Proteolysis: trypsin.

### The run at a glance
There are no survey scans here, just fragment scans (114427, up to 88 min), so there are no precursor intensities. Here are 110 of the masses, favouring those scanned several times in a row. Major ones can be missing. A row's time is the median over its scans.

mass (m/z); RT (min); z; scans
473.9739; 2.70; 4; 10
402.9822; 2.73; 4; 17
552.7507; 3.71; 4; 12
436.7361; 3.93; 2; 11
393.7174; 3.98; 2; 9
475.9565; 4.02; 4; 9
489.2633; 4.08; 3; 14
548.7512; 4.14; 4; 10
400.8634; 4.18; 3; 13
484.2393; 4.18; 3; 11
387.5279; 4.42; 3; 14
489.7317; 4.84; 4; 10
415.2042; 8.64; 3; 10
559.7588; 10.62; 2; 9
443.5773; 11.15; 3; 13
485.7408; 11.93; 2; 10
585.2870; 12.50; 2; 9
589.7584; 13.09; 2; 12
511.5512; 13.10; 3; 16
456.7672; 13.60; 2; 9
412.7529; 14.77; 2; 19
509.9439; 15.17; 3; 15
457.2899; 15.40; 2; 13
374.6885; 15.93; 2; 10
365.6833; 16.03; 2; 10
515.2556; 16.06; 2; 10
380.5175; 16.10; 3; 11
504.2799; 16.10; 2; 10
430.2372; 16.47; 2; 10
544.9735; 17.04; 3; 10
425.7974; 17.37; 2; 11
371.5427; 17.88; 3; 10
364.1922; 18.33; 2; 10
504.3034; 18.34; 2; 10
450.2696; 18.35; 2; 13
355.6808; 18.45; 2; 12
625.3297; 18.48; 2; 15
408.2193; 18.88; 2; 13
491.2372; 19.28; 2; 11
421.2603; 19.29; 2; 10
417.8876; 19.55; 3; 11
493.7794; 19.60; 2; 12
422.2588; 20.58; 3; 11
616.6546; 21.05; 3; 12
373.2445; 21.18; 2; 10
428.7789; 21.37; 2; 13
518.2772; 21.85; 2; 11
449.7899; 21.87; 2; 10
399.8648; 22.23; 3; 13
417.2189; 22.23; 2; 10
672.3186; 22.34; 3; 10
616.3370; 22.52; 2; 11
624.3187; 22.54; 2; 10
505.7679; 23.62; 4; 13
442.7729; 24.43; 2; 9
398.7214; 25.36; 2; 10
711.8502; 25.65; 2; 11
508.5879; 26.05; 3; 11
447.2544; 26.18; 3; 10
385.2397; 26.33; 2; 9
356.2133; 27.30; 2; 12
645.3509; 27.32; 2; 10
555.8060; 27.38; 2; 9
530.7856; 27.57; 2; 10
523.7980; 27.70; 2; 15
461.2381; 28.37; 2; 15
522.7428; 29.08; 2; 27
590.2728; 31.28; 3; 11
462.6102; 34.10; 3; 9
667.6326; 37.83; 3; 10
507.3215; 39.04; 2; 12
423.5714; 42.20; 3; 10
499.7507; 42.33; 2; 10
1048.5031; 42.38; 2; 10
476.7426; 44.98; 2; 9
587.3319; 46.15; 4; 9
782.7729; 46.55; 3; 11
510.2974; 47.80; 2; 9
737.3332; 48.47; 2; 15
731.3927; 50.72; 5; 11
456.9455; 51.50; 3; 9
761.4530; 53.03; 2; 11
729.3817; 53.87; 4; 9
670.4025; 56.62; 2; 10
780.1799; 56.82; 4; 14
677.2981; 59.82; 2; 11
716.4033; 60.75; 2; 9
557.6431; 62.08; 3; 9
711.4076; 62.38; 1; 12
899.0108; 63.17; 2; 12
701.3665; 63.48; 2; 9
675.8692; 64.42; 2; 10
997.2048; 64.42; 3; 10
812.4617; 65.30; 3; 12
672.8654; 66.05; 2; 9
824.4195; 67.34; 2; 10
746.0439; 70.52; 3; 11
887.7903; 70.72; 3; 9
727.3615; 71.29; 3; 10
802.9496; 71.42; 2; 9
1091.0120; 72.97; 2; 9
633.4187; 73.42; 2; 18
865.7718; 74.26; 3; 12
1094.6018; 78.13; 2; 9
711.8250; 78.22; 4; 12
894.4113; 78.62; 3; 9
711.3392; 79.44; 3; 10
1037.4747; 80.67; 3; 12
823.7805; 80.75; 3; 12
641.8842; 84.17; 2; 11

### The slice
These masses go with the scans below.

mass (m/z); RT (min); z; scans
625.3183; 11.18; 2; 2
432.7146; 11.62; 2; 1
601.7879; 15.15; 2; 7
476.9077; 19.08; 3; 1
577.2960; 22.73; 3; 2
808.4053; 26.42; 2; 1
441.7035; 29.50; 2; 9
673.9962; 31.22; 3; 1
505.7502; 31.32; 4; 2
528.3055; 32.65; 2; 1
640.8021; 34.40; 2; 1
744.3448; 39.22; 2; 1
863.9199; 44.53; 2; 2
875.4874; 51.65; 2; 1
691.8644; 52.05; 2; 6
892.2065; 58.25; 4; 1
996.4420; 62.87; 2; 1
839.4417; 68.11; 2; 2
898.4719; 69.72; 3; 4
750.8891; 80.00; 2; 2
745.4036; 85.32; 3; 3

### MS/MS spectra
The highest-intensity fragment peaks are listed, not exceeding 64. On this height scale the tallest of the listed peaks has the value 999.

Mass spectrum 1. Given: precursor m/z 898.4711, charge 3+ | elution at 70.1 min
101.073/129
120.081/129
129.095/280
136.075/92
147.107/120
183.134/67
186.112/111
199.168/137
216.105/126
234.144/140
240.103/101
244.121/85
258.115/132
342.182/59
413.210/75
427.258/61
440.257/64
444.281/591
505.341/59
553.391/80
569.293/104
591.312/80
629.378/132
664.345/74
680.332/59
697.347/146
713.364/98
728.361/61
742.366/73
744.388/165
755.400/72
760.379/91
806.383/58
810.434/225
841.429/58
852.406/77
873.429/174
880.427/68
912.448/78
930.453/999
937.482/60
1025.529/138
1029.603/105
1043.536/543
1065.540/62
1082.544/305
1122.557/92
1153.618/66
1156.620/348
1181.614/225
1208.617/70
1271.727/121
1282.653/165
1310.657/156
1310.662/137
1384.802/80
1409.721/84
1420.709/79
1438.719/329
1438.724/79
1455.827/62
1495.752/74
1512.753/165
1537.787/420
Suggested sequence: KDPVEQISQGVEQVILGEDGQPLSK [firm, 99%]
Fragment matches:
101.073/129 <?>
120.081/129 <?>
129.095/280 <?>
136.075/92 <?>
147.107/120 <?>
183.134/67 <?>
186.112/111 <?>
199.168/137 <?>
216.105/126 <?>
234.144/140 <y2>
240.103/101 <?>
244.121/85 <?>
258.115/132 <?>
342.182/59 <?>
413.210/75 <?>
427.258/61 <y4-NH3>
440.257/64 <?>
444.281/591 <y4>
505.341/59 <?>
553.391/80 <?>
569.293/104 <b5>
591.312/80 <b11²⁺>
629.378/132 <?>
664.345/74 <?>
680.332/59 <?>
697.347/146 <b6>
713.364/98 <?>
728.361/61 <?>
742.366/73 <?>
744.388/165 <y7>
755.400/72 <?>
760.379/91 <?>
806.383/58 <?>
810.434/225 <b7>
841.429/58 <?>
852.406/77 <?>
873.429/174 <y8>
880.427/68 <?>
912.448/78 <y9-H2O>
930.453/999 <y9>
937.482/60 <?>
1025.529/138 <b9>
1029.603/105 <?>
1043.536/543 <y10>
1065.540/62 <?>
1082.544/305 <b10>
1122.557/92 <?>
1153.618/66 <a11>
1156.620/348 <y11>
1181.614/225 <b11>
1208.617/70 <?>
1271.727/121 <?>
1282.653/165 <?>
1310.657/156 <b12>
1310.662/137 <?>
1384.802/80 <?>
1409.721/84 <?>
1420.709/79 <b13-H2O>
1438.719/329 <b13>
1438.724/79 <?>
1455.827/62 <?>
1495.752/74 <y14-NH3>
1512.753/165 <?>
1537.787/420 <b14>

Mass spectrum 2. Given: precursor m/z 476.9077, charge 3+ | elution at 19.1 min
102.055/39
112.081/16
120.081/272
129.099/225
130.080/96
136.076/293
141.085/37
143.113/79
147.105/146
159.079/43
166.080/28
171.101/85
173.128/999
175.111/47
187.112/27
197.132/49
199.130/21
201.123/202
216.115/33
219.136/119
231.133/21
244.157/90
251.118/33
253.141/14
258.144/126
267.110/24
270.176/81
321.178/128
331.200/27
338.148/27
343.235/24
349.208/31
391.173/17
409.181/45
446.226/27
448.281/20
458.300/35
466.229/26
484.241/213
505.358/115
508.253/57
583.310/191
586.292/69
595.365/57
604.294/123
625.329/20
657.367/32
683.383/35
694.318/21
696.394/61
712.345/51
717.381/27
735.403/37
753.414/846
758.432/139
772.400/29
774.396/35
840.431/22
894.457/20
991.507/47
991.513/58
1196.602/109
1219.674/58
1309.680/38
Suggested sequence: EHAAVFGLSADSPK [good, 90%]
Fragment matches:
102.055/39 <a1>
112.081/16 <?>
120.081/272 <immonium F>
129.099/225 <?>
130.080/96 <?>
136.076/293 <?>
141.085/37 <?>
143.113/79 <?>
147.105/146 <?>
159.079/43 <?>
166.080/28 <?>
171.101/85 <?>
173.128/999 <?>
175.111/47 <?>
187.112/27 <?>
197.132/49 <?>
199.130/21 <?>
201.123/202 <?>
216.115/33 <?>
219.136/119 <?>
231.133/21 <?>
244.157/90 <?>
251.118/33 <?>
253.141/14 <?>
258.144/126 <?>
267.110/24 <b2>
270.176/81 <?>
321.178/128 <?>
331.200/27 <y3>
338.148/27 <b3>
343.235/24 <?>
349.208/31 <?>
391.173/17 <b4-H2O>
409.181/45 <b4>
446.226/27 <y4>
448.281/20 <?>
458.300/35 <?>
466.229/26 <?>
484.241/213 <?>
505.358/115 <?>
508.253/57 <b5>
583.310/191 <?>
586.292/69 <y6-H2O>
595.365/57 <?>
604.294/123 <y6>
625.329/20 <?>
657.367/32 <?>
683.383/35 <?>
694.318/21 <?>
696.394/61 <?>
712.345/51 <b7>
717.381/27 <y7>
735.403/37 <?>
753.414/846 <?>
758.432/139 <?>
772.400/29 <?>
774.396/35 <y8>
840.431/22 <?>
894.457/20 <b9-H2O>
991.507/47 <?>
991.513/58 <?>
1196.602/109 <?>
1219.674/58 <?>
1309.680/38 <?>

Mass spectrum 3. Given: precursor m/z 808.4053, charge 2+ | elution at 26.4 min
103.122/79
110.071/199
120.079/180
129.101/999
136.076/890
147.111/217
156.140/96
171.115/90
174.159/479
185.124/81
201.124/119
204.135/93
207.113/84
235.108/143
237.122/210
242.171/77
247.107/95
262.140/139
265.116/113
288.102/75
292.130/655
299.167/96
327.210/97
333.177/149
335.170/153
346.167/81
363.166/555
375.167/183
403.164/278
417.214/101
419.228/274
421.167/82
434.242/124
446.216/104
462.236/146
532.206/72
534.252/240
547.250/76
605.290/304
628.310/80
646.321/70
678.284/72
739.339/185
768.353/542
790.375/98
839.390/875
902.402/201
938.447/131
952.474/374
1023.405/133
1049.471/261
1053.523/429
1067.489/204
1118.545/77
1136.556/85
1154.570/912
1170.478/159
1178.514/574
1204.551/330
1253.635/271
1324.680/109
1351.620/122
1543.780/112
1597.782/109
Suggested sequence: GAYAVTTIAYADSQGK [firm, 99%]
Fragment matches:
103.122/79 <?>
110.071/199 <?>
120.079/180 <?>
129.101/999 <y1-H2O>
136.076/890 <immonium Y>
147.111/217 <y1>
156.140/96 <?>
171.115/90 <int(AV)>
174.159/479 <?>
185.124/81 <?>
201.124/119 <int(VT)>
204.135/93 <y2>
207.113/84 <int(AY-CO)>
235.108/143 <int(AY)>
237.122/210 <?>
242.171/77 <?>
247.107/95 <?>
262.140/139 <?>
265.116/113 <?>
288.102/75 <?>
292.130/655 <b3>
299.167/96 <?>
327.210/97 <?>
333.177/149 <?>
335.170/153 <a4>
346.167/81 <?>
363.166/555 <b4>
375.167/183 <?>
403.164/278 <?>
417.214/101 <?>
419.228/274 <y4>
421.167/82 <?>
434.242/124 <a5>
446.216/104 <?>
462.236/146 <b5>
532.206/72 <?>
534.252/240 <y5>
547.250/76 <?>
605.290/304 <y6>
628.310/80 <?>
646.321/70 <b7-H2O>
678.284/72 <?>
739.339/185 <?>
768.353/542 <y7>
790.375/98 <?>
839.390/875 <y8>
902.402/201 <?>
938.447/131 <?>
952.474/374 <y9>
1023.405/133 <?>
1049.471/261 <?>
1053.523/429 <y10>
1067.489/204 <?>
1118.545/77 <?>
1136.556/85 <y11-H2O>
1154.570/912 <y11>
1170.478/159 <?>
1178.514/574 <?>
1204.551/330 <?>
1253.635/271 <y12>
1324.680/109 <y13>
1351.620/122 <?>
1543.780/112 <?>
1597.782/109 <?>
Likely co-fragmented peptide: TYFHETDEFIADK (2+), giving 262.140 = y2, 265.116 = b2, 333.177 = y3, 678.284 = b5, 938.447 = y8, 1023.405 = b8, 1067.489 = y9, 1170.478 = b9, 1204.551 = y10, 1351.620 = y11

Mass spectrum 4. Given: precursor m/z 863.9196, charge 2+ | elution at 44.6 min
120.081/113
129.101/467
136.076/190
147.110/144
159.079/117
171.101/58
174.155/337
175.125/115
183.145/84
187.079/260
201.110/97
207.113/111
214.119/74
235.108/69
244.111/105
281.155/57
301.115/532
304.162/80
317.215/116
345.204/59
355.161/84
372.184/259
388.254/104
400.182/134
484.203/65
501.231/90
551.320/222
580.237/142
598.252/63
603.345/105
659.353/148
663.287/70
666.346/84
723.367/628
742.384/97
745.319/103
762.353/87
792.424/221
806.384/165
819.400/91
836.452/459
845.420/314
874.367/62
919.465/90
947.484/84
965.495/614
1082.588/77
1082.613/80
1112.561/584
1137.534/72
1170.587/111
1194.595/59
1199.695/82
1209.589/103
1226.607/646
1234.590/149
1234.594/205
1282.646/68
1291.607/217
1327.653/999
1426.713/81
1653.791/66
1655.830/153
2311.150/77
Suggested sequence: GENVTNFEIGDYAGIK [firm, 99%]
Fragment matches:
120.081/113 <immonium F>
129.101/467 <y1-H2O>
136.076/190 <immonium Y>
147.110/144 <?>
159.079/117 <a2>
171.101/58 <?>
174.155/337 <?>
175.125/115 <?>
183.145/84 <?>
187.079/260 <?>
201.110/97 <?>
207.113/111 <int(YA-CO)>
214.119/74 <int(NV)>
235.108/69 <int(YA)>
244.111/105 <?>
281.155/57 <?>
301.115/532 <b3>
304.162/80 <?>
317.215/116 <y3>
345.204/59 <?>
355.161/84 <?>
372.184/259 <?>
388.254/104 <y4>
400.182/134 <b4>
484.203/65 <b5-NH3>
501.231/90 <b5>
551.320/222 <y5>
580.237/142 <?>
598.252/63 <b6-NH3>
603.345/105 <?>
659.353/148 <?>
663.287/70 <?>
666.346/84 <y6>
723.367/628 <y7>
742.384/97 <?>
745.319/103 <b7-NH3>
762.353/87 <?>
792.424/221 <?>
806.384/165 <?>
819.400/91 <?>
836.452/459 <y8>
845.420/314 <?>
874.367/62 <?>
919.465/90 <?>
947.484/84 <y9-H2O>
965.495/614 <y9>
1082.588/77 <?>
1082.613/80 <?>
1112.561/584 <y10>
1137.534/72 <?>
1170.587/111 <?>
1194.595/59 <?>
1199.695/82 <?>
1209.589/103 <y11-NH3>
1226.607/646 <y11>
1234.590/149 <?>
1234.594/205 <?>
1282.646/68 <?>
1291.607/217 <?>
1327.653/999 <y12>
1426.713/81 <y13>
1653.791/66 <?>
1655.830/153 <?>
2311.150/77 <?>

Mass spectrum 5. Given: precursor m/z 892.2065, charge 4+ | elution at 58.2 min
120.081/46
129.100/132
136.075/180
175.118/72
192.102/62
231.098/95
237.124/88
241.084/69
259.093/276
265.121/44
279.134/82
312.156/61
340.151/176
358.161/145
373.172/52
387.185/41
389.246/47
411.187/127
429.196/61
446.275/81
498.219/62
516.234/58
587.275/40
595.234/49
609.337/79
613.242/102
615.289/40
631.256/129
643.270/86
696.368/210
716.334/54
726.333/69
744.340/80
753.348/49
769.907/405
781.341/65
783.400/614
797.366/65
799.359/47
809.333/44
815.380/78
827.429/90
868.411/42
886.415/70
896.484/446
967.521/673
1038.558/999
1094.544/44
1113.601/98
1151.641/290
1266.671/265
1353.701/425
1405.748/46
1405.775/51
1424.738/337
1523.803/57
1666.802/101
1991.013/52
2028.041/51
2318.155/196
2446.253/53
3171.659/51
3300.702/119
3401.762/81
Suggested sequence: YTEEELLQLKPTEPVKPNFDVDEFNSIIEK at M+1 [fair, 80%]
Fragment matches:
120.081/46 <immonium F>
129.100/132 <?>
136.075/180 <immonium Y>
175.118/72 <?>
192.102/62 <?>
231.098/95 <?>
237.124/88 <a2>
241.084/69 <?>
259.093/276 <?>
265.121/44 <b2>
279.134/82 <?>
312.156/61 <?>
340.151/176 <?>
358.161/145 <?>
373.172/52 <?>
387.185/41 <?>
389.246/47 <y3>
411.187/127 <?>
429.196/61 <?>
446.275/81 <?>
498.219/62 <?>
516.234/58 <?>
587.275/40 <?>
595.234/49 <?>
609.337/79 <?>
613.242/102 <?>
615.289/40 <?>
631.256/129 <?>
643.270/86 <?>
696.368/210 <?>
716.334/54 <?>
726.333/69 <?>
744.340/80 <?>
753.348/49 <?>
769.907/405 <?>
781.341/65 <?>
783.400/614 <?>
797.366/65 <?>
799.359/47 <?>
809.333/44 <?>
815.380/78 <?>
827.429/90 <b14-H2O²⁺>
868.411/42 <?>
886.415/70 <?>
896.484/446 <y23³⁺>
967.521/673 <?>
1038.558/999 <?>
1094.544/44 <y9>
1113.601/98 <?>
1151.641/290 <?>
1266.671/265 <?>
1353.701/425 <?>
1405.748/46 <?>
1405.775/51 <?>
1424.738/337 <?>
1523.803/57 <?>
1666.802/101 <y14>
1991.013/52 <y17>
2028.041/51 <?>
2318.155/196 <y20>
2446.253/53 <y21>
3171.659/51 <y27>
3300.702/119 <y28>
3401.762/81 <y29>

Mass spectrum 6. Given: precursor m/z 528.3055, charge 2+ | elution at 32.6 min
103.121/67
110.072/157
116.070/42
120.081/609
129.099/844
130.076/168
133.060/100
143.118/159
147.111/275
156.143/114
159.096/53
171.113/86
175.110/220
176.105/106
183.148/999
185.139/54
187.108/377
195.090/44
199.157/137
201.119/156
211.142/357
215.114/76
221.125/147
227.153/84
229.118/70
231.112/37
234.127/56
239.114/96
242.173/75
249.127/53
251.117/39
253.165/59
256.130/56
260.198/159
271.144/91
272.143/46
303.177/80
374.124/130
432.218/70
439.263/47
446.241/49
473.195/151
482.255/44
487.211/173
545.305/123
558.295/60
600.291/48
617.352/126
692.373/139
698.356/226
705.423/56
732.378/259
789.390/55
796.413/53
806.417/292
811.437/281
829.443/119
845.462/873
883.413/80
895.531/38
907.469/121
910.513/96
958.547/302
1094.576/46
Suggested sequence: PIIDEEVLK [firm, 99%]
Fragment matches:
103.121/67 <?>
110.072/157 <?>
116.070/42 <?>
120.081/609 <?>
129.099/844 <?>
130.076/168 <?>
133.060/100 <?>
143.118/159 <?>
147.111/275 <y1>
156.143/114 <?>
159.096/53 <?>
171.113/86 <?>
175.110/220 <?>
176.105/106 <?>
183.148/999 <a2>
185.139/54 <?>
187.108/377 <?>
195.090/44 <?>
199.157/137 <?>
201.119/156 <?>
211.142/357 <b2>
215.114/76 <?>
221.125/147 <?>
227.153/84 <?>
229.118/70 <?>
231.112/37 <?>
234.127/56 <?>
239.114/96 <?>
242.173/75 <?>
249.127/53 <?>
251.117/39 <?>
253.165/59 <?>
256.130/56 <?>
260.198/159 <y2>
271.144/91 <?>
272.143/46 <?>
303.177/80 <?>
374.124/130 <?>
432.218/70 <?>
439.263/47 <?>
446.241/49 <?>
473.195/151 <?>
482.255/44 <?>
487.211/173 <?>
545.305/123 <?>
558.295/60 <?>
600.291/48 <?>
617.352/126 <y5>
692.373/139 <?>
698.356/226 <?>
705.423/56 <?>
732.378/259 <y6>
789.390/55 <?>
796.413/53 <b7>
806.417/292 <?>
811.437/281 <?>
829.443/119 <?>
845.462/873 <y7>
883.413/80 <?>
895.531/38 <?>
907.469/121 <?>
910.513/96 <?>
958.547/302 <y8>
1094.576/46 <?>

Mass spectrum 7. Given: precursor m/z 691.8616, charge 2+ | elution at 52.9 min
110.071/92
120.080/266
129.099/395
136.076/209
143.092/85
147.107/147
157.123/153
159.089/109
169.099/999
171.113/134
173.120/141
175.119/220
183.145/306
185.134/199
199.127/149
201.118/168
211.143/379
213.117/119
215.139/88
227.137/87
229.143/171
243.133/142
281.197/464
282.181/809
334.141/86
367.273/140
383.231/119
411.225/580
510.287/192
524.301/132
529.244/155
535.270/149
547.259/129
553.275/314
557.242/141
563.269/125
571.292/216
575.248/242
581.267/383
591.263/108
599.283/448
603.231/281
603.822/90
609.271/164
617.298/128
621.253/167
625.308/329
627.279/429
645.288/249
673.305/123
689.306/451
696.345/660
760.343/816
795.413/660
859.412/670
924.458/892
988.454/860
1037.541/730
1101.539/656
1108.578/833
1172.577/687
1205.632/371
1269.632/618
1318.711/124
Suggested sequence: IPALEVAGM(+15.99)YFR [firm, 99%]
Fragment matches:
110.071/92 <?>
120.080/266 <immonium F>
129.099/395 <?>
136.076/209 <immonium Y>
143.092/85 <?>
147.107/147 <?>
157.123/153 <?>
159.089/109 <?>
169.099/999 <?>
171.113/134 <?>
173.120/141 <?>
175.119/220 <y1>
183.145/306 <?>
185.134/199 <?>
199.127/149 <?>
201.118/168 <?>
211.143/379 <b2>
213.117/119 <?>
215.139/88 <?>
227.137/87 <?>
229.143/171 <?>
243.133/142 <?>
281.197/464 <?>
282.181/809 <b3>
334.141/86 <?>
367.273/140 <?>
383.231/119 <?>
411.225/580 <int(PALE)>
510.287/192 <?>
524.301/132 <?>
529.244/155 <?>
535.270/149 <?>
547.259/129 <?>
553.275/314 <?>
557.242/141 <?>
563.269/125 <?>
571.292/216 <?>
575.248/242 <?>
581.267/383 <?>
591.263/108 <?>
599.283/448 <?>
603.231/281 <?>
603.822/90 <?>
609.271/164 <?>
617.298/128 <?>
621.253/167 <?>
625.308/329 <y5-CH4SO>
627.279/429 <?>
645.288/249 <?>
673.305/123 <?>
689.306/451 <y5>
696.345/660 <y6-CH4SO>
760.343/816 <y6>
795.413/660 <y7-CH4SO>
859.412/670 <y7>
924.458/892 <y8-CH4SO>
988.454/860 <y8>
1037.541/730 <y9-CH4SO>
1101.539/656 <y9>
1108.578/833 <y10-CH4SO>
1172.577/687 <y10>
1205.632/371 <y11-CH4SO>
1269.632/618 <y11>
1318.711/124 <?>

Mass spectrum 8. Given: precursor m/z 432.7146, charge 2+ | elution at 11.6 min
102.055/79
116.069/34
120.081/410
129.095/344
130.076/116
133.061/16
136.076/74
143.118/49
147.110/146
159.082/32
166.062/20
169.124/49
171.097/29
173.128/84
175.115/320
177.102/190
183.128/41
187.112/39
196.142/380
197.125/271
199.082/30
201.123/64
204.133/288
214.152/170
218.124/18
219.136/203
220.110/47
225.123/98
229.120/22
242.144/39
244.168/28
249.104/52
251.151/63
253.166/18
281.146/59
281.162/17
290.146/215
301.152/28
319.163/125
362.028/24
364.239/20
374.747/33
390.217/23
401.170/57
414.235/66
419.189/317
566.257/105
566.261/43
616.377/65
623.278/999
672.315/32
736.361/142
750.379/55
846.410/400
Suggested sequence: QLGFEDR [firm, 98%]
Fragment matches:
102.055/79 <immonium E>
116.069/34 <?>
120.081/410 <immonium F>
129.095/344 <?>
130.076/116 <?>
133.061/16 <?>
136.076/74 <?>
143.118/49 <?>
147.110/146 <?>
159.082/32 <?>
166.062/20 <?>
169.124/49 <?>
171.097/29 <?>
173.128/84 <?>
175.115/320 <?>
177.102/190 <?>
183.128/41 <?>
187.112/39 <?>
196.142/380 <?>
197.125/271 <?>
199.082/30 <?>
201.123/64 <?>
204.133/288 <?>
214.152/170 <?>
218.124/18 <?>
219.136/203 <?>
220.110/47 <?>
225.123/98 <b2-NH3>
229.120/22 <?>
242.144/39 <?>
244.168/28 <?>
249.104/52 <?>
251.151/63 <?>
253.166/18 <?>
281.146/59 <?>
281.162/17 <b3-H2O>
290.146/215 <y2>
301.152/28 <?>
319.163/125 <?>
362.028/24 <?>
364.239/20 <?>
374.747/33 <?>
390.217/23 <?>
401.170/57 <?>
414.235/66 <?>
419.189/317 <y3>
566.257/105 <y4>
566.261/43 <?>
616.377/65 <?>
623.278/999 <y5>
672.315/32 <?>
736.361/142 <y6>
750.379/55 <?>
846.410/400 <?>

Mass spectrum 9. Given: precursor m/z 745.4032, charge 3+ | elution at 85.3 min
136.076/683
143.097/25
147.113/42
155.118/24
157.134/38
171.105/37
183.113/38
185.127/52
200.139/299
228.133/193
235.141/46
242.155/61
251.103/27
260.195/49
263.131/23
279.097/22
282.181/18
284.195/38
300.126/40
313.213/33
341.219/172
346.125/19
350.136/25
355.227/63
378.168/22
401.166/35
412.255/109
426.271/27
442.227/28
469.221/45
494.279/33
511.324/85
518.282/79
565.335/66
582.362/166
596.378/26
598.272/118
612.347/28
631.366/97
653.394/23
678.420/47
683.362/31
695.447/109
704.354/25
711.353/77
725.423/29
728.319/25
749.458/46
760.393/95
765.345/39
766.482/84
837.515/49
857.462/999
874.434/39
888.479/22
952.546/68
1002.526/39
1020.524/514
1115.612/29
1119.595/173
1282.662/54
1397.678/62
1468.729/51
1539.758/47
Suggested sequence: NLLAVAIAADYVYPEIEELK [firm, 99%]
Fragment matches:
136.076/683 <immonium Y>
143.097/25 <?>
147.113/42 <y1>
155.118/24 <?>
157.134/38 <int(LA-CO)>
171.105/37 <?>
183.113/38 <?>
185.127/52 <int(LA)>
200.139/299 <a2>
228.133/193 <b2>
235.141/46 <?>
242.155/61 <?>
251.103/27 <int(DY-CO)>
260.195/49 <y2>
263.131/23 <?>
279.097/22 <int(DY)>
282.181/18 <?>
284.195/38 <int(LAV)>
300.126/40 <?>
313.213/33 <?>
341.219/172 <b3>
346.125/19 <?>
350.136/25 <int(ADY)>
355.227/63 <?>
378.168/22 <int(DYV)>
401.166/35 <?>
412.255/109 <b4>
426.271/27 <?>
442.227/28 <?>
469.221/45 <?>
494.279/33 <?>
511.324/85 <b5>
518.282/79 <y4>
565.335/66 <b6-NH3>
582.362/166 <b6>
596.378/26 <?>
598.272/118 <int(PEIEE)>
612.347/28 <?>
631.366/97 <y5>
653.394/23 <?>
678.420/47 <b7-NH3>
683.362/31 <?>
695.447/109 <b7>
704.354/25 <?>
711.353/77 <int(PEIEEL)>
725.423/29 <?>
728.319/25 <?>
749.458/46 <b8-NH3>
760.393/95 <?>
765.345/39 <?>
766.482/84 <b8>
837.515/49 <b9>
857.462/999 <y7>
874.434/39 <?>
888.479/22 <?>
952.546/68 <b10>
1002.526/39 <?>
1020.524/514 <y8>
1115.612/29 <b11>
1119.595/173 <y9>
1282.662/54 <y10>
1397.678/62 <y11>
1468.729/51 <y12>
1539.758/47 <y13>

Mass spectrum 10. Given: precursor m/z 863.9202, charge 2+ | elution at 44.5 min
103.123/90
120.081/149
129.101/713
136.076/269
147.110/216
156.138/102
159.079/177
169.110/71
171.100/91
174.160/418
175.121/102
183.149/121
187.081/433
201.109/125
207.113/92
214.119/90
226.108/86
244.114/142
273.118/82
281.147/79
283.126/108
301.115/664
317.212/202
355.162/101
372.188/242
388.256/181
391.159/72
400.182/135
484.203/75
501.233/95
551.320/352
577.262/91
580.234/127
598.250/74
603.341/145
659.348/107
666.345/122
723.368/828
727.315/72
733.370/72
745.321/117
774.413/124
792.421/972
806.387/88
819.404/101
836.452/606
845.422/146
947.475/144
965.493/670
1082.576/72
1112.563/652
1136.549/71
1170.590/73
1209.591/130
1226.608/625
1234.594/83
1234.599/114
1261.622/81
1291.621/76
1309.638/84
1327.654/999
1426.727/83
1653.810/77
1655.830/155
The same precursor as scan 4 and at about the same time. Recurring here: that scan's y6, y7, y8, y9, y10, y11, y12 and y13.
Suggested sequence: GENVTNFEIGDYAGIK [firm, 99%]
Fragment matches:
103.123/90 <?>
120.081/149 <immonium F>
129.101/713 <y1-H2O>
136.076/269 <immonium Y>
147.110/216 <y1>
156.138/102 <?>
159.079/177 <a2>
169.110/71 <?>
171.100/91 <?>
174.160/418 <?>
175.121/102 <?>
183.149/121 <?>
187.081/433 <?>
201.109/125 <?>
207.113/92 <?>
214.119/90 <int(NV)>
226.108/86 <?>
244.114/142 <?>
273.118/82 <a3>
281.147/79 <?>
283.126/108 <?>
301.115/664 <b3>
317.212/202 <?>
355.162/101 <?>
372.188/242 <a4>
388.256/181 <y4>
391.159/72 <int(NFE)>
400.182/135 <b4>
484.203/75 <b5-NH3>
501.233/95 <b5>
551.320/352 <y5>
577.262/91 <?>
580.234/127 <?>
598.250/74 <b6-NH3>
603.341/145 <?>
659.348/107 <?>
666.345/122 <y6>
723.368/828 <y7>
727.315/72 <?>
733.370/72 <?>
745.321/117 <b7-NH3>
774.413/124 <?>
792.421/972 <?>
806.387/88 <?>
819.404/101 <?>
836.452/606 <y8>
845.422/146 <?>
947.475/144 <y9-H2O>
965.493/670 <y9>
1082.576/72 <?>
1112.563/652 <y10>
1136.549/71 <?>
1170.590/73 <?>
1209.591/130 <?>
1226.608/625 <y11>
1234.594/83 <?>
1234.599/114 <?>
1261.622/81 <?>
1291.621/76 <?>
1309.638/84 <y12-H2O>
1327.654/999 <y12>
1426.727/83 <y13>
1653.810/77 <?>
1655.830/155 <?>

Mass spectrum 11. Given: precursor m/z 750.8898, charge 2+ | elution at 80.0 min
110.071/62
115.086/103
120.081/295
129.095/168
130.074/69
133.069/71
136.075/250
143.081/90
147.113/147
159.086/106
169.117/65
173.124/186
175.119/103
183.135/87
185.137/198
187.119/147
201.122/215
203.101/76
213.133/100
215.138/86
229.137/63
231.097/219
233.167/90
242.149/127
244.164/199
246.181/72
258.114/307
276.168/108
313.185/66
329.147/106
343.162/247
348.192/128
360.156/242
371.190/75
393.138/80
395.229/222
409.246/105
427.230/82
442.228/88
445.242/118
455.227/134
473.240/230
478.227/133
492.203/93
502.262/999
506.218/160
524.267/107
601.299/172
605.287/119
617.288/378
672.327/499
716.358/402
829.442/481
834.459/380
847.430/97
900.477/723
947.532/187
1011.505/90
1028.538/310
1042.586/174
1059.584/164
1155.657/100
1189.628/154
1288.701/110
Suggested sequence: (-17.03)-QFTLQALVDPETR [firm, 99%]
Fragment matches:
110.071/62 <?>
115.086/103 <?>
120.081/295 <immonium F>
129.095/168 <?>
130.074/69 <?>
133.069/71 <?>
136.075/250 <?>
143.081/90 <?>
147.113/147 <?>
159.086/106 <?>
169.117/65 <?>
173.124/186 <?>
175.119/103 <y1>
183.135/87 <?>
185.137/198 <?>
187.119/147 <?>
201.122/215 <?>
203.101/76 <int(ET-CO)>
213.133/100 <?>
215.138/86 <int(TL)>
229.137/63 <?>
231.097/219 <int(ET)>
233.167/90 <?>
242.149/127 <int(LQ)>
244.164/199 <?>
246.181/72 <?>
258.114/307 <?>
276.168/108 <y2>
313.185/66 <int(LQA)>
329.147/106 <?>
343.162/247 <?>
348.192/128 <?>
360.156/242 <b3>
371.190/75 <?>
393.138/80 <?>
395.229/222 <?>
409.246/105 <?>
427.230/82 <?>
442.228/88 <y8-NH3²⁺>
445.242/118 <a4>
455.227/134 <b4-H2O>
473.240/230 <b4>
478.227/133 <?>
492.203/93 <?>
502.262/999 <y4>
506.218/160 <?>
524.267/107 <?>
601.299/172 <b5>
605.287/119 <?>
617.288/378 <y5>
672.327/499 <?>
716.358/402 <y6>
829.442/481 <y7>
834.459/380 <?>
847.430/97 <?>
900.477/723 <y8>
947.532/187 <?>
1011.505/90 <y9-NH3>
1028.538/310 <y9>
1042.586/174 <?>
1059.584/164 <?>
1155.657/100 <?>
1189.628/154 <?>
1288.701/110 <?>

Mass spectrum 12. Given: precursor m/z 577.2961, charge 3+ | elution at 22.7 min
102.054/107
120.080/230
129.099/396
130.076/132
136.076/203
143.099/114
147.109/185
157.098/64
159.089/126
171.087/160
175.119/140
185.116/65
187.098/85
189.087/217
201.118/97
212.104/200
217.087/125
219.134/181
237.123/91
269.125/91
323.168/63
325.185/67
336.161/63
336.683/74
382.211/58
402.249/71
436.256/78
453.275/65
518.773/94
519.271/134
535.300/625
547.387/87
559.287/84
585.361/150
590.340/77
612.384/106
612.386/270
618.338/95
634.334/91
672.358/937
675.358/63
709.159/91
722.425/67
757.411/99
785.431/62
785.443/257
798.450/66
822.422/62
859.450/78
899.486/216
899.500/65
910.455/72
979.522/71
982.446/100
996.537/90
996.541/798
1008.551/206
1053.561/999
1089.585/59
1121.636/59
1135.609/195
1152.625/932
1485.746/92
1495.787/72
Suggested sequence: SEQTYINTAHPDLLK [good, 90%]
Fragment matches:
102.054/107 <immonium E>
120.080/230 <?>
129.099/396 <?>
130.076/132 <?>
136.076/203 <immonium Y>
143.099/114 <?>
147.109/185 <?>
157.098/64 <?>
159.089/126 <?>
171.087/160 <?>
175.119/140 <?>
185.116/65 <?>
187.098/85 <?>
189.087/217 <a2>
201.118/97 <?>
212.104/200 <?>
217.087/125 <?>
219.134/181 <?>
237.123/91 <?>
269.125/91 <?>
323.168/63 <?>
325.185/67 <?>
336.161/63 <?>
336.683/74 <?>
382.211/58 <?>
402.249/71 <?>
436.256/78 <?>
453.275/65 <?>
518.773/94 <?>
519.271/134 <?>
535.300/625 <?>
547.387/87 <?>
559.287/84 <?>
585.361/150 <y5>
590.340/77 <?>
612.384/106 <?>
612.386/270 <?>
618.338/95 <?>
634.334/91 <y11-NH3²⁺>
672.358/937 <?>
675.358/63 <?>
709.159/91 <?>
722.425/67 <y6>
757.411/99 <y13²⁺>
785.431/62 <?>
785.443/257 <?>
798.450/66 <?>
822.422/62 <?>
859.450/78 <?>
899.486/216 <?>
899.500/65 <?>
910.455/72 <?>
979.522/71 <?>
982.446/100 <?>
996.537/90 <?>
996.541/798 <?>
1008.551/206 <y9>
1053.561/999 <?>
1089.585/59 <?>
1121.636/59 <y10>
1135.609/195 <?>
1152.625/932 <?>
1485.746/92 <?>
1495.787/72 <y13-H2O>

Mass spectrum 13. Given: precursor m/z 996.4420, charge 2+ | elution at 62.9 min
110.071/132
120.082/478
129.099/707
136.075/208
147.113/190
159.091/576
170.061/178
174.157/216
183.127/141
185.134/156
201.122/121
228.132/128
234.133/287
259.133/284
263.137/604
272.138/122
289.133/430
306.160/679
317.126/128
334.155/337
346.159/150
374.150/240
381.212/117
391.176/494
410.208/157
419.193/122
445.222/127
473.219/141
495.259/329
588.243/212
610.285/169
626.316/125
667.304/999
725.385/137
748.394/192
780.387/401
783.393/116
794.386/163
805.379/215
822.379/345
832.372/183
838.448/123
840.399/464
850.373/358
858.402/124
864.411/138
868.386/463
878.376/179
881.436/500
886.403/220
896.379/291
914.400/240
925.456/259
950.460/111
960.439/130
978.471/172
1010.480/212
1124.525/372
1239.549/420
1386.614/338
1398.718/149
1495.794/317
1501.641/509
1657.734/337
Suggested sequence: WFGVDFDNETIGDNFSK at M+1 [firm, 99%]
Fragment matches:
110.071/132 <?>
120.082/478 <immonium F>
129.099/707 <?>
136.075/208 <?>
147.113/190 <y1>
159.091/576 <immonium W>
170.061/178 <?>
174.157/216 <?>
183.127/141 <?>
185.134/156 <?>
201.122/121 <?>
228.132/128 <?>
234.133/287 <?>
259.133/284 <?>
263.137/604 <?>
272.138/122 <?>
289.133/430 <?>
306.160/679 <a2>
317.126/128 <?>
334.155/337 <b2>
346.159/150 <?>
374.150/240 <?>
381.212/117 <y3>
391.176/494 <b3>
410.208/157 <?>
419.193/122 <int(FGVD)>
445.222/127 <?>
473.219/141 <?>
495.259/329 <y4>
588.243/212 <?>
610.285/169 <y5>
626.316/125 <?>
667.304/999 <y6>
725.385/137 <?>
748.394/192 <?>
780.387/401 <y7>
783.393/116 <?>
794.386/163 <?>
805.379/215 <?>
822.379/345 <?>
832.372/183 <?>
838.448/123 <?>
840.399/464 <?>
850.373/358 <?>
858.402/124 <?>
864.411/138 <y8-NH3>
868.386/463 <?>
878.376/179 <?>
881.436/500 <y8>
886.403/220 <?>
896.379/291 <?>
914.400/240 <?>
925.456/259 <?>
950.460/111 <?>
960.439/130 <?>
978.471/172 <?>
1010.480/212 <y9>
1124.525/372 <y10>
1239.549/420 <y11>
1386.614/338 <y12>
1398.718/149 <?>
1495.794/317 <?>
1501.641/509 <y13>
1657.734/337 <y15>

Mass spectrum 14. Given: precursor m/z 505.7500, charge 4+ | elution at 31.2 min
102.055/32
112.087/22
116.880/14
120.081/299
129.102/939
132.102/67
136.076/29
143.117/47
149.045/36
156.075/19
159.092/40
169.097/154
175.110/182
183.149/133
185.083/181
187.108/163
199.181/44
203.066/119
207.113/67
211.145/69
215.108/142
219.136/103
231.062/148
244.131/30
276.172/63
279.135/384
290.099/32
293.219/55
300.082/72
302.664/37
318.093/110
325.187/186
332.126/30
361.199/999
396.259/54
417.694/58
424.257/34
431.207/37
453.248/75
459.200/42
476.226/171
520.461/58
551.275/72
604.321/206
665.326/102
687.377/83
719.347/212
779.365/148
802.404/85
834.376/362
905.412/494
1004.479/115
Suggested sequence: VDDSFKPLNVADDKDWR [firm, 99%]
Fragment matches:
102.055/32 <?>
112.087/22 <immonium R-NH3>
116.880/14 <?>
120.081/299 <immonium F>
129.102/939 <?>
132.102/67 <?>
136.076/29 <?>
143.117/47 <?>
149.045/36 <?>
156.075/19 <?>
159.092/40 <immonium W>
169.097/154 <?>
175.110/182 <?>
183.149/133 <int(PL-CO)>
185.083/181 <?>
187.108/163 <a2>
199.181/44 <?>
203.066/119 <int(DS)>
207.113/67 <?>
211.145/69 <int(PL)>
215.108/142 <?>
219.136/103 <?>
231.062/148 <int(DD)>
244.131/30 <int(DK)>
276.172/63 <int(FK)>
279.135/384 <?>
290.099/32 <?>
293.219/55 <?>
300.082/72 <int(DDS-H2O)>
302.664/37 <y4²⁺>
318.093/110 <int(DDS)>
325.187/186 <int(PLN)>
332.126/30 <?>
361.199/999 <y2>
396.259/54 <?>
417.694/58 <y6²⁺>
424.257/34 <int(PLNV)>
431.207/37 <?>
453.248/75 <?>
459.200/42 <y3-NH3>
476.226/171 <y3>
520.461/58 <?>
551.275/72 <?>
604.321/206 <y4>
665.326/102 <?>
687.377/83 <?>
719.347/212 <y5>
779.365/148 <?>
802.404/85 <?>
834.376/362 <y6>
905.412/494 <y7>
1004.479/115 <y8>

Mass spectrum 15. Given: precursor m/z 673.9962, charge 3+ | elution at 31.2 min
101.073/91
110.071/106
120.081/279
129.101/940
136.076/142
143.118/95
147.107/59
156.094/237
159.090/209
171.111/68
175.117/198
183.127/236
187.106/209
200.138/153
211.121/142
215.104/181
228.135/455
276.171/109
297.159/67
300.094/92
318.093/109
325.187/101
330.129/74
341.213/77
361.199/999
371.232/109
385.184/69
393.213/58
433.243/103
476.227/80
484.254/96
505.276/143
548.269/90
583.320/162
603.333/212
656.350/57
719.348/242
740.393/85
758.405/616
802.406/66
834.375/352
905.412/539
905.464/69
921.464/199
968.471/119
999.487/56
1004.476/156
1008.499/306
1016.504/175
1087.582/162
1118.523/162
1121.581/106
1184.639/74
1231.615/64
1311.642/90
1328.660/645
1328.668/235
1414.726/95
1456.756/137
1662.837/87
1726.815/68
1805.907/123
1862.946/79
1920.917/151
The same neutral mass as scan 14, at another charge and at about the same time. Recurring here: scan 14's y2, y3, y5, y6, y7 and y8.
Suggested sequence: VDDSFKPLNVADDKDWR [firm, 99%]
Fragment matches:
101.073/91 <?>
110.071/106 <?>
120.081/279 <immonium F>
129.101/940 <?>
136.076/142 <?>
143.118/95 <?>
147.107/59 <?>
156.094/237 <?>
159.090/209 <immonium W>
171.111/68 <?>
175.117/198 <y1>
183.127/236 <?>
187.106/209 <a2>
200.138/153 <int(LN-CO)>
211.121/142 <?>
215.104/181 <b2>
228.135/455 <int(LN)>
276.171/109 <int(FK)>
297.159/67 <?>
300.094/92 <?>
318.093/109 <int(DDS)>
325.187/101 <int(PLN)>
330.129/74 <b3>
341.213/77 <?>
361.199/999 <y2>
371.232/109 <?>
385.184/69 <?>
393.213/58 <?>
433.243/103 <?>
476.227/80 <y3>
484.254/96 <?>
505.276/143 <?>
548.269/90 <?>
583.320/162 <?>
603.333/212 <?>
656.350/57 <?>
719.348/242 <y5>
740.393/85 <?>
758.405/616 <?>
802.406/66 <y13²⁺>
834.375/352 <y6>
905.412/539 <y7>
905.464/69 <?>
921.464/199 <?>
968.471/119 <?>
999.487/56 <b9-NH3>
1004.476/156 <y8>
1008.499/306 <?>
1016.504/175 <b9>
1087.582/162 <?>
1118.523/162 <y9>
1121.581/106 <?>
1184.639/74 <?>
1231.615/64 <y10>
1311.642/90 <y11-NH3>
1328.660/645 <y11>
1328.668/235 <?>
1414.726/95 <?>
1456.756/137 <y12>
1662.837/87 <?>
1726.815/68 <?>
1805.907/123 <?>
1862.946/79 <?>
1920.917/151 <y16>

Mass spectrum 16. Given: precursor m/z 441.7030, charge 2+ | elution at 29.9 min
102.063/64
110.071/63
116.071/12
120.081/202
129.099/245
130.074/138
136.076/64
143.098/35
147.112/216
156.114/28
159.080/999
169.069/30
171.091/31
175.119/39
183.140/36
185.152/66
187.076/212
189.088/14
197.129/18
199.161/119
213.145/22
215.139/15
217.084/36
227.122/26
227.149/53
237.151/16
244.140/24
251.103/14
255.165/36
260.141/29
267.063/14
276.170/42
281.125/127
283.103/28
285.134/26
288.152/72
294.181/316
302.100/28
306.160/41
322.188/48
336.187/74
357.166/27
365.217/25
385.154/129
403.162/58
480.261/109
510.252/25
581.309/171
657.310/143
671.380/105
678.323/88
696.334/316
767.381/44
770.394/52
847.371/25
Suggested sequence: DADTWFK [firm, 99%]
Fragment matches:
102.063/64 <?>
110.071/63 <?>
116.071/12 <?>
120.081/202 <immonium F>
129.099/245 <?>
130.074/138 <?>
136.076/64 <?>
143.098/35 <?>
147.112/216 <y1>
156.114/28 <?>
159.080/999 <?>
169.069/30 <?>
171.091/31 <?>
175.119/39 <?>
183.140/36 <?>
185.152/66 <?>
187.076/212 <?>
189.088/14 <?>
197.129/18 <?>
199.161/119 <?>
213.145/22 <?>
215.139/15 <?>
217.084/36 <?>
227.122/26 <?>
227.149/53 <?>
237.151/16 <?>
244.140/24 <?>
251.103/14 <?>
255.165/36 <?>
260.141/29 <?>
267.063/14 <?>
276.170/42 <y2-H2O>
281.125/127 <?>
283.103/28 <?>
285.134/26 <?>
288.152/72 <?>
294.181/316 <y2>
302.100/28 <b3>
306.160/41 <?>
322.188/48 <?>
336.187/74 <?>
357.166/27 <?>
365.217/25 <?>
385.154/129 <?>
403.162/58 <int(DTW)>
480.261/109 <y3>
510.252/25 <?>
581.309/171 <y4>
657.310/143 <?>
671.380/105 <?>
678.323/88 <y5-H2O>
696.334/316 <y5>
767.381/44 <y6>
770.394/52 <?>
847.371/25 <?>

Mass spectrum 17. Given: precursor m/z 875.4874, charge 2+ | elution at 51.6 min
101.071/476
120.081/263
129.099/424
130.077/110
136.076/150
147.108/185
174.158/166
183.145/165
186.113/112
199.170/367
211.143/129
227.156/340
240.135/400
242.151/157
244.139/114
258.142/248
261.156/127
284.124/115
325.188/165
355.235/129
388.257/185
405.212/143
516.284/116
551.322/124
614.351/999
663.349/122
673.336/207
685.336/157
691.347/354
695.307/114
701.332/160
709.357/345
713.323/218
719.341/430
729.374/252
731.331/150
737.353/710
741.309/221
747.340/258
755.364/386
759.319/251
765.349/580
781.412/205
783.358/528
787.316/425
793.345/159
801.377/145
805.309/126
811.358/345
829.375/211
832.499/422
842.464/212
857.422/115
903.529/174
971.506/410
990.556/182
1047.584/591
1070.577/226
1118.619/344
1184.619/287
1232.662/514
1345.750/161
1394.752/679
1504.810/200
Suggested sequence: ASVFLNAGSAPLAYAVAK [good, 90%]
Fragment matches:
101.071/476 <?>
120.081/263 <immonium F>
129.099/424 <?>
130.077/110 <?>
136.076/150 <immonium Y>
147.108/185 <?>
174.158/166 <?>
183.145/165 <?>
186.113/112 <?>
199.170/367 <?>
211.143/129 <?>
227.156/340 <?>
240.135/400 <b3-H2O>
242.151/157 <int(AVA)>
244.139/114 <?>
258.142/248 <b3>
261.156/127 <?>
284.124/115 <?>
325.188/165 <?>
355.235/129 <?>
388.257/185 <y4>
405.212/143 <b4>
516.284/116 <int(PLAYA)>
551.322/124 <y5>
614.351/999 <?>
663.349/122 <?>
673.336/207 <?>
685.336/157 <?>
691.347/354 <?>
695.307/114 <?>
701.332/160 <?>
709.357/345 <?>
713.323/218 <?>
719.341/430 <?>
729.374/252 <?>
731.331/150 <?>
737.353/710 <?>
741.309/221 <?>
747.340/258 <?>
755.364/386 <?>
759.319/251 <?>
765.349/580 <?>
781.412/205 <?>
783.358/528 <?>
787.316/425 <?>
793.345/159 <?>
801.377/145 <?>
805.309/126 <?>
811.358/345 <?>
829.375/211 <?>
832.499/422 <y8>
842.464/212 <?>
857.422/115 <?>
903.529/174 <y9>
971.506/410 <?>
990.556/182 <y10>
1047.584/591 <y11>
1070.577/226 <?>
1118.619/344 <y12>
1184.619/287 <?>
1232.662/514 <y13>
1345.750/161 <y14>
1394.752/679 <?>
1504.810/200 <?>

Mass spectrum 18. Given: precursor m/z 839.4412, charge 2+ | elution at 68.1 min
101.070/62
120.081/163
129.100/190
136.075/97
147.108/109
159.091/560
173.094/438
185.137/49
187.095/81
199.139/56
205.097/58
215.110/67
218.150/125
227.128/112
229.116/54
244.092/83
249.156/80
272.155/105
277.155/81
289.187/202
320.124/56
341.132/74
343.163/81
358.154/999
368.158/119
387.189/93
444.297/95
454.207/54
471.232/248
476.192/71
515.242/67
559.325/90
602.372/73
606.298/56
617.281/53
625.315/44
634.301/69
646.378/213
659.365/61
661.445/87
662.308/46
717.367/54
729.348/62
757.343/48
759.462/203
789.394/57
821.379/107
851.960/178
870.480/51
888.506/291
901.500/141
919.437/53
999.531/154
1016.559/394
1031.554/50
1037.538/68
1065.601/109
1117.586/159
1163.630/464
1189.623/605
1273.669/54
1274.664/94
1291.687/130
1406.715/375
Suggested sequence: TAVDQFQELSDLLAK [firm, 99%]
Fragment matches:
101.070/62 <immonium Q>
120.081/163 <immonium F>
129.100/190 <?>
136.075/97 <?>
147.108/109 <?>
159.091/560 <?>
173.094/438 <b2>
185.137/49 <?>
187.095/81 <?>
199.139/56 <?>
205.097/58 <?>
215.110/67 <?>
218.150/125 <y2>
227.128/112 <?>
229.116/54 <?>
244.092/83 <?>
249.156/80 <?>
272.155/105 <?>
277.155/81 <?>
289.187/202 <?>
320.124/56 <?>
341.132/74 <?>
343.163/81 <int(VDQ)>
358.154/999 <?>
368.158/119 <?>
387.189/93 <b4>
444.297/95 <?>
454.207/54 <?>
471.232/248 <?>
476.192/71 <?>
515.242/67 <b5>
559.325/90 <?>
602.372/73 <?>
606.298/56 <?>
617.281/53 <?>
625.315/44 <?>
634.301/69 <?>
646.378/213 <y6>
659.365/61 <?>
661.445/87 <?>
662.308/46 <b6>
717.367/54 <?>
729.348/62 <?>
757.343/48 <?>
759.462/203 <y7>
789.394/57 <?>
821.379/107 <?>
851.960/178 <?>
870.480/51 <y8-H2O>
888.506/291 <y8>
901.500/141 <?>
919.437/53 <?>
999.531/154 <y9-NH3>
1016.559/394 <y9>
1031.554/50 <?>
1037.538/68 <?>
1065.601/109 <?>
1117.586/159 <?>
1163.630/464 <y10>
1189.623/605 <?>
1273.669/54 <y11-H2O>
1274.664/94 <y11-NH3>
1291.687/130 <y11>
1406.715/375 <y12>

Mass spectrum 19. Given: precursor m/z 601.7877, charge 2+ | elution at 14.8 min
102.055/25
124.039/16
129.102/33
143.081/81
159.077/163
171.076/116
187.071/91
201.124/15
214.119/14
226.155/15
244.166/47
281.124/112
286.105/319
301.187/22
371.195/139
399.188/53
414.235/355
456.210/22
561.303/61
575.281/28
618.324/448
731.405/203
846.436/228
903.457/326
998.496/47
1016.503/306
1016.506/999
Suggested sequence: unassigned

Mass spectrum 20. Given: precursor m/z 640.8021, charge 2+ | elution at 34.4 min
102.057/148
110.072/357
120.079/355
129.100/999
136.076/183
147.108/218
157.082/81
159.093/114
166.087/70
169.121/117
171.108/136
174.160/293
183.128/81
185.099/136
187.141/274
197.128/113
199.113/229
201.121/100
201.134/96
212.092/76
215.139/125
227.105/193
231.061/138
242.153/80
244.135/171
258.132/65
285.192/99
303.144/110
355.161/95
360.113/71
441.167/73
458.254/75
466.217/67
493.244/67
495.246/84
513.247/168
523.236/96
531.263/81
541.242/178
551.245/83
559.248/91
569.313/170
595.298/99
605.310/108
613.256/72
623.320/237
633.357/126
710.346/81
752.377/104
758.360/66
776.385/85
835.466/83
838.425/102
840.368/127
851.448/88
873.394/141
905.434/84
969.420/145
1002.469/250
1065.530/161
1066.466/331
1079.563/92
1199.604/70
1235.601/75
Suggested sequence: LTPEQVM(+15.99)YHF [firm, 99%]
Fragment matches:
102.057/148 <immonium E>
110.072/357 <immonium H>
120.079/355 <immonium F>
129.100/999 <?>
136.076/183 <immonium Y>
147.108/218 <?>
157.082/81 <?>
159.093/114 <?>
166.087/70 <y1>
169.121/117 <?>
171.108/136 <?>
174.160/293 <?>
183.128/81 <?>
185.099/136 <?>
187.141/274 <a2>
197.128/113 <b2-H2O>
199.113/229 <?>
201.121/100 <?>
201.134/96 <?>
212.092/76 <?>
215.139/125 <b2>
227.105/193 <?>
231.061/138 <?>
242.153/80 <?>
244.135/171 <?>
258.132/65 <?>
285.192/99 <?>
303.144/110 <y2>
355.161/95 <int(PEQ)>
360.113/71 <?>
441.167/73 <?>
458.254/75 <?>
466.217/67 <y3>
493.244/67 <?>
495.246/84 <?>
513.247/168 <?>
523.236/96 <?>
531.263/81 <?>
541.242/178 <?>
551.245/83 <?>
559.248/91 <?>
569.313/170 <?>
595.298/99 <?>
605.310/108 <?>
613.256/72 <y4>
623.320/237 <?>
633.357/126 <?>
710.346/81 <?>
752.377/104 <?>
758.360/66 <?>
776.385/85 <?>
835.466/83 <?>
838.425/102 <?>
840.368/127 <y6>
851.448/88 <?>
873.394/141 <?>
905.434/84 <?>
969.420/145 <y7>
1002.469/250 <y8-CH4SO>
1065.530/161 <?>
1066.466/331 <y8>
1079.563/92 <?>
1199.604/70 <?>
1235.601/75 <?>

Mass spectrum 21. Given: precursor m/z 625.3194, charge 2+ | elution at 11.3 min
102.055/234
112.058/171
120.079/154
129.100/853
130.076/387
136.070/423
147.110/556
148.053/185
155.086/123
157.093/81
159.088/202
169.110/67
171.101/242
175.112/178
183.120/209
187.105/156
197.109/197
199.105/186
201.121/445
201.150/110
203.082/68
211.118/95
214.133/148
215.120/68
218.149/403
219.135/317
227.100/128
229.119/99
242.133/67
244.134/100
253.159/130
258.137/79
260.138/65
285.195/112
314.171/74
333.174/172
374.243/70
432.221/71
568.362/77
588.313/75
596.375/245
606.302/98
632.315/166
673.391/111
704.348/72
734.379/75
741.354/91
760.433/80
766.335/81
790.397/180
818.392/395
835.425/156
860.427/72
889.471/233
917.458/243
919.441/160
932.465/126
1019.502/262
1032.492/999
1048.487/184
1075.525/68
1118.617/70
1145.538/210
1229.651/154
Suggested sequence: GRPYTGWVDAK [firm, 99%]
Fragment matches:
102.055/234 <?>
112.058/171 <?>
120.079/154 <?>
129.100/853 <?>
130.076/387 <?>
136.070/423 <?>
147.110/556 <y1>
148.053/185 <?>
155.086/123 <?>
157.093/81 <?>
159.088/202 <?>
169.110/67 <?>
171.101/242 <?>
175.112/178 <?>
183.120/209 <?>
187.105/156 <?>
197.109/197 <?>
199.105/186 <?>
201.121/445 <y2-NH3>
201.150/110 <?>
203.082/68 <?>
211.118/95 <?>
214.133/148 <b2>
215.120/68 <?>
218.149/403 <y2>
219.135/317 <?>
227.100/128 <?>
229.119/99 <?>
242.133/67 <?>
244.134/100 <?>
253.159/130 <?>
258.137/79 <?>
260.138/65 <?>
285.195/112 <?>
314.171/74 <?>
333.174/172 <y3>
374.243/70 <?>
432.221/71 <?>
568.362/77 <?>
588.313/75 <?>
596.375/245 <?>
606.302/98 <?>
632.315/166 <b6>
673.391/111 <?>
704.348/72 <?>
734.379/75 <?>
741.354/91 <?>
760.433/80 <?>
766.335/81 <?>
790.397/180 <a7>
818.392/395 <b7>
835.425/156 <?>
860.427/72 <?>
889.471/233 <?>
917.458/243 <b8>
919.441/160 <?>
932.465/126 <?>
1019.502/262 <y9-NH3>
1032.492/999 <b9>
1048.487/184 <?>
1075.525/68 <?>
1118.617/70 <?>
1145.538/210 <?>
1229.651/154 <?>

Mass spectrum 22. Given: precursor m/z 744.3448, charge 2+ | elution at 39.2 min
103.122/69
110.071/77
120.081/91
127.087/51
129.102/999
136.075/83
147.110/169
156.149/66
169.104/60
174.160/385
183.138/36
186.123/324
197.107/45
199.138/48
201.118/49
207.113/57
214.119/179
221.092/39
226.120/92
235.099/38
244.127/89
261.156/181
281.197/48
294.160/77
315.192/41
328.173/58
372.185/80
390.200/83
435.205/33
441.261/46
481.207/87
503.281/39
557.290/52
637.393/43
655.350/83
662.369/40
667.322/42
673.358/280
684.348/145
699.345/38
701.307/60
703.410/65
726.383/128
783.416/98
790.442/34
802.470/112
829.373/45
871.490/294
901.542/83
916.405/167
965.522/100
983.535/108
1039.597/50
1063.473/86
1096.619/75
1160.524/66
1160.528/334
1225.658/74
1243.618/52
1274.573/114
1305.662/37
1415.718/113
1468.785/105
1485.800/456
Suggested sequence: NVNPFSQDYEFK [good, 95%]
Fragment matches:
103.122/69 <?>
110.071/77 <?>
120.081/91 <immonium F>
127.087/51 <?>
129.102/999 <y1-H2O>
136.075/83 <immonium Y>
147.110/169 <y1>
156.149/66 <?>
169.104/60 <?>
174.160/385 <?>
183.138/36 <?>
186.123/324 <a2>
197.107/45 <?>
199.138/48 <?>
201.118/49 <?>
207.113/57 <?>
214.119/179 <b2>
221.092/39 <?>
226.120/92 <?>
235.099/38 <?>
244.127/89 <?>
261.156/181 <?>
281.197/48 <?>
294.160/77 <?>
315.192/41 <?>
328.173/58 <?>
372.185/80 <?>
390.200/83 <?>
435.205/33 <?>
441.261/46 <?>
481.207/87 <?>
503.281/39 <?>
557.290/52 <?>
637.393/43 <?>
655.350/83 <?>
662.369/40 <?>
667.322/42 <?>
673.358/280 <?>
684.348/145 <?>
699.345/38 <?>
701.307/60 <y5>
703.410/65 <?>
726.383/128 <?>
783.416/98 <?>
790.442/34 <?>
802.470/112 <?>
829.373/45 <y6>
871.490/294 <?>
901.542/83 <?>
916.405/167 <y7>
965.522/100 <?>
983.535/108 <?>
1039.597/50 <?>
1063.473/86 <y8>
1096.619/75 <?>
1160.524/66 <y9>
1160.528/334 <?>
1225.658/74 <?>
1243.618/52 <?>
1274.573/114 <y10>
1305.662/37 <?>
1415.718/113 <?>
1468.785/105 <?>
1485.800/456 <?>

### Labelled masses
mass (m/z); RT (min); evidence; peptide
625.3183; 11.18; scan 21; GRPYTGWVDAK
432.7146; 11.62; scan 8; QLGFEDR
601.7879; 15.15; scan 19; not assigned
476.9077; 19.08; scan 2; EHAAVFGLSADSPK
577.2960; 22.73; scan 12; SEQTYINTAHPDLLK
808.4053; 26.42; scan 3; GAYAVTTIAYADSQGK
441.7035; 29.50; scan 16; DADTWFK
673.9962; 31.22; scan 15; VDDSFKPLNVADDKDWR
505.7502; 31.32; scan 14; VDDSFKPLNVADDKDWR
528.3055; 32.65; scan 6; PIIDEEVLK
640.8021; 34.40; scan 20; LTPEQVM(+15.99)YHF
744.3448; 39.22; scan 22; NVNPFSQDYEFK
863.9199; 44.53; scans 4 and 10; GENVTNFEIGDYAGIK
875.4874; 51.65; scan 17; ASVFLNAGSAPLAYAVAK
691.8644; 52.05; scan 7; IPALEVAGM(+15.99)YFR
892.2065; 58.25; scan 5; YTEEELLQLKPTEPVKPNFDVDEFNSIIEK at M+1 (uncertain)
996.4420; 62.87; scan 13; WFGVDFDNETIGDNFSK at M+1
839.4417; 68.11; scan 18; TAVDQFQELSDLLAK
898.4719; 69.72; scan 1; KDPVEQISQGVEQVILGEDGQPLSK
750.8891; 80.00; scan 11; (-17.03)-QFTLQALVDPETR
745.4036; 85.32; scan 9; NLLAVAIAADYVYPEIEELK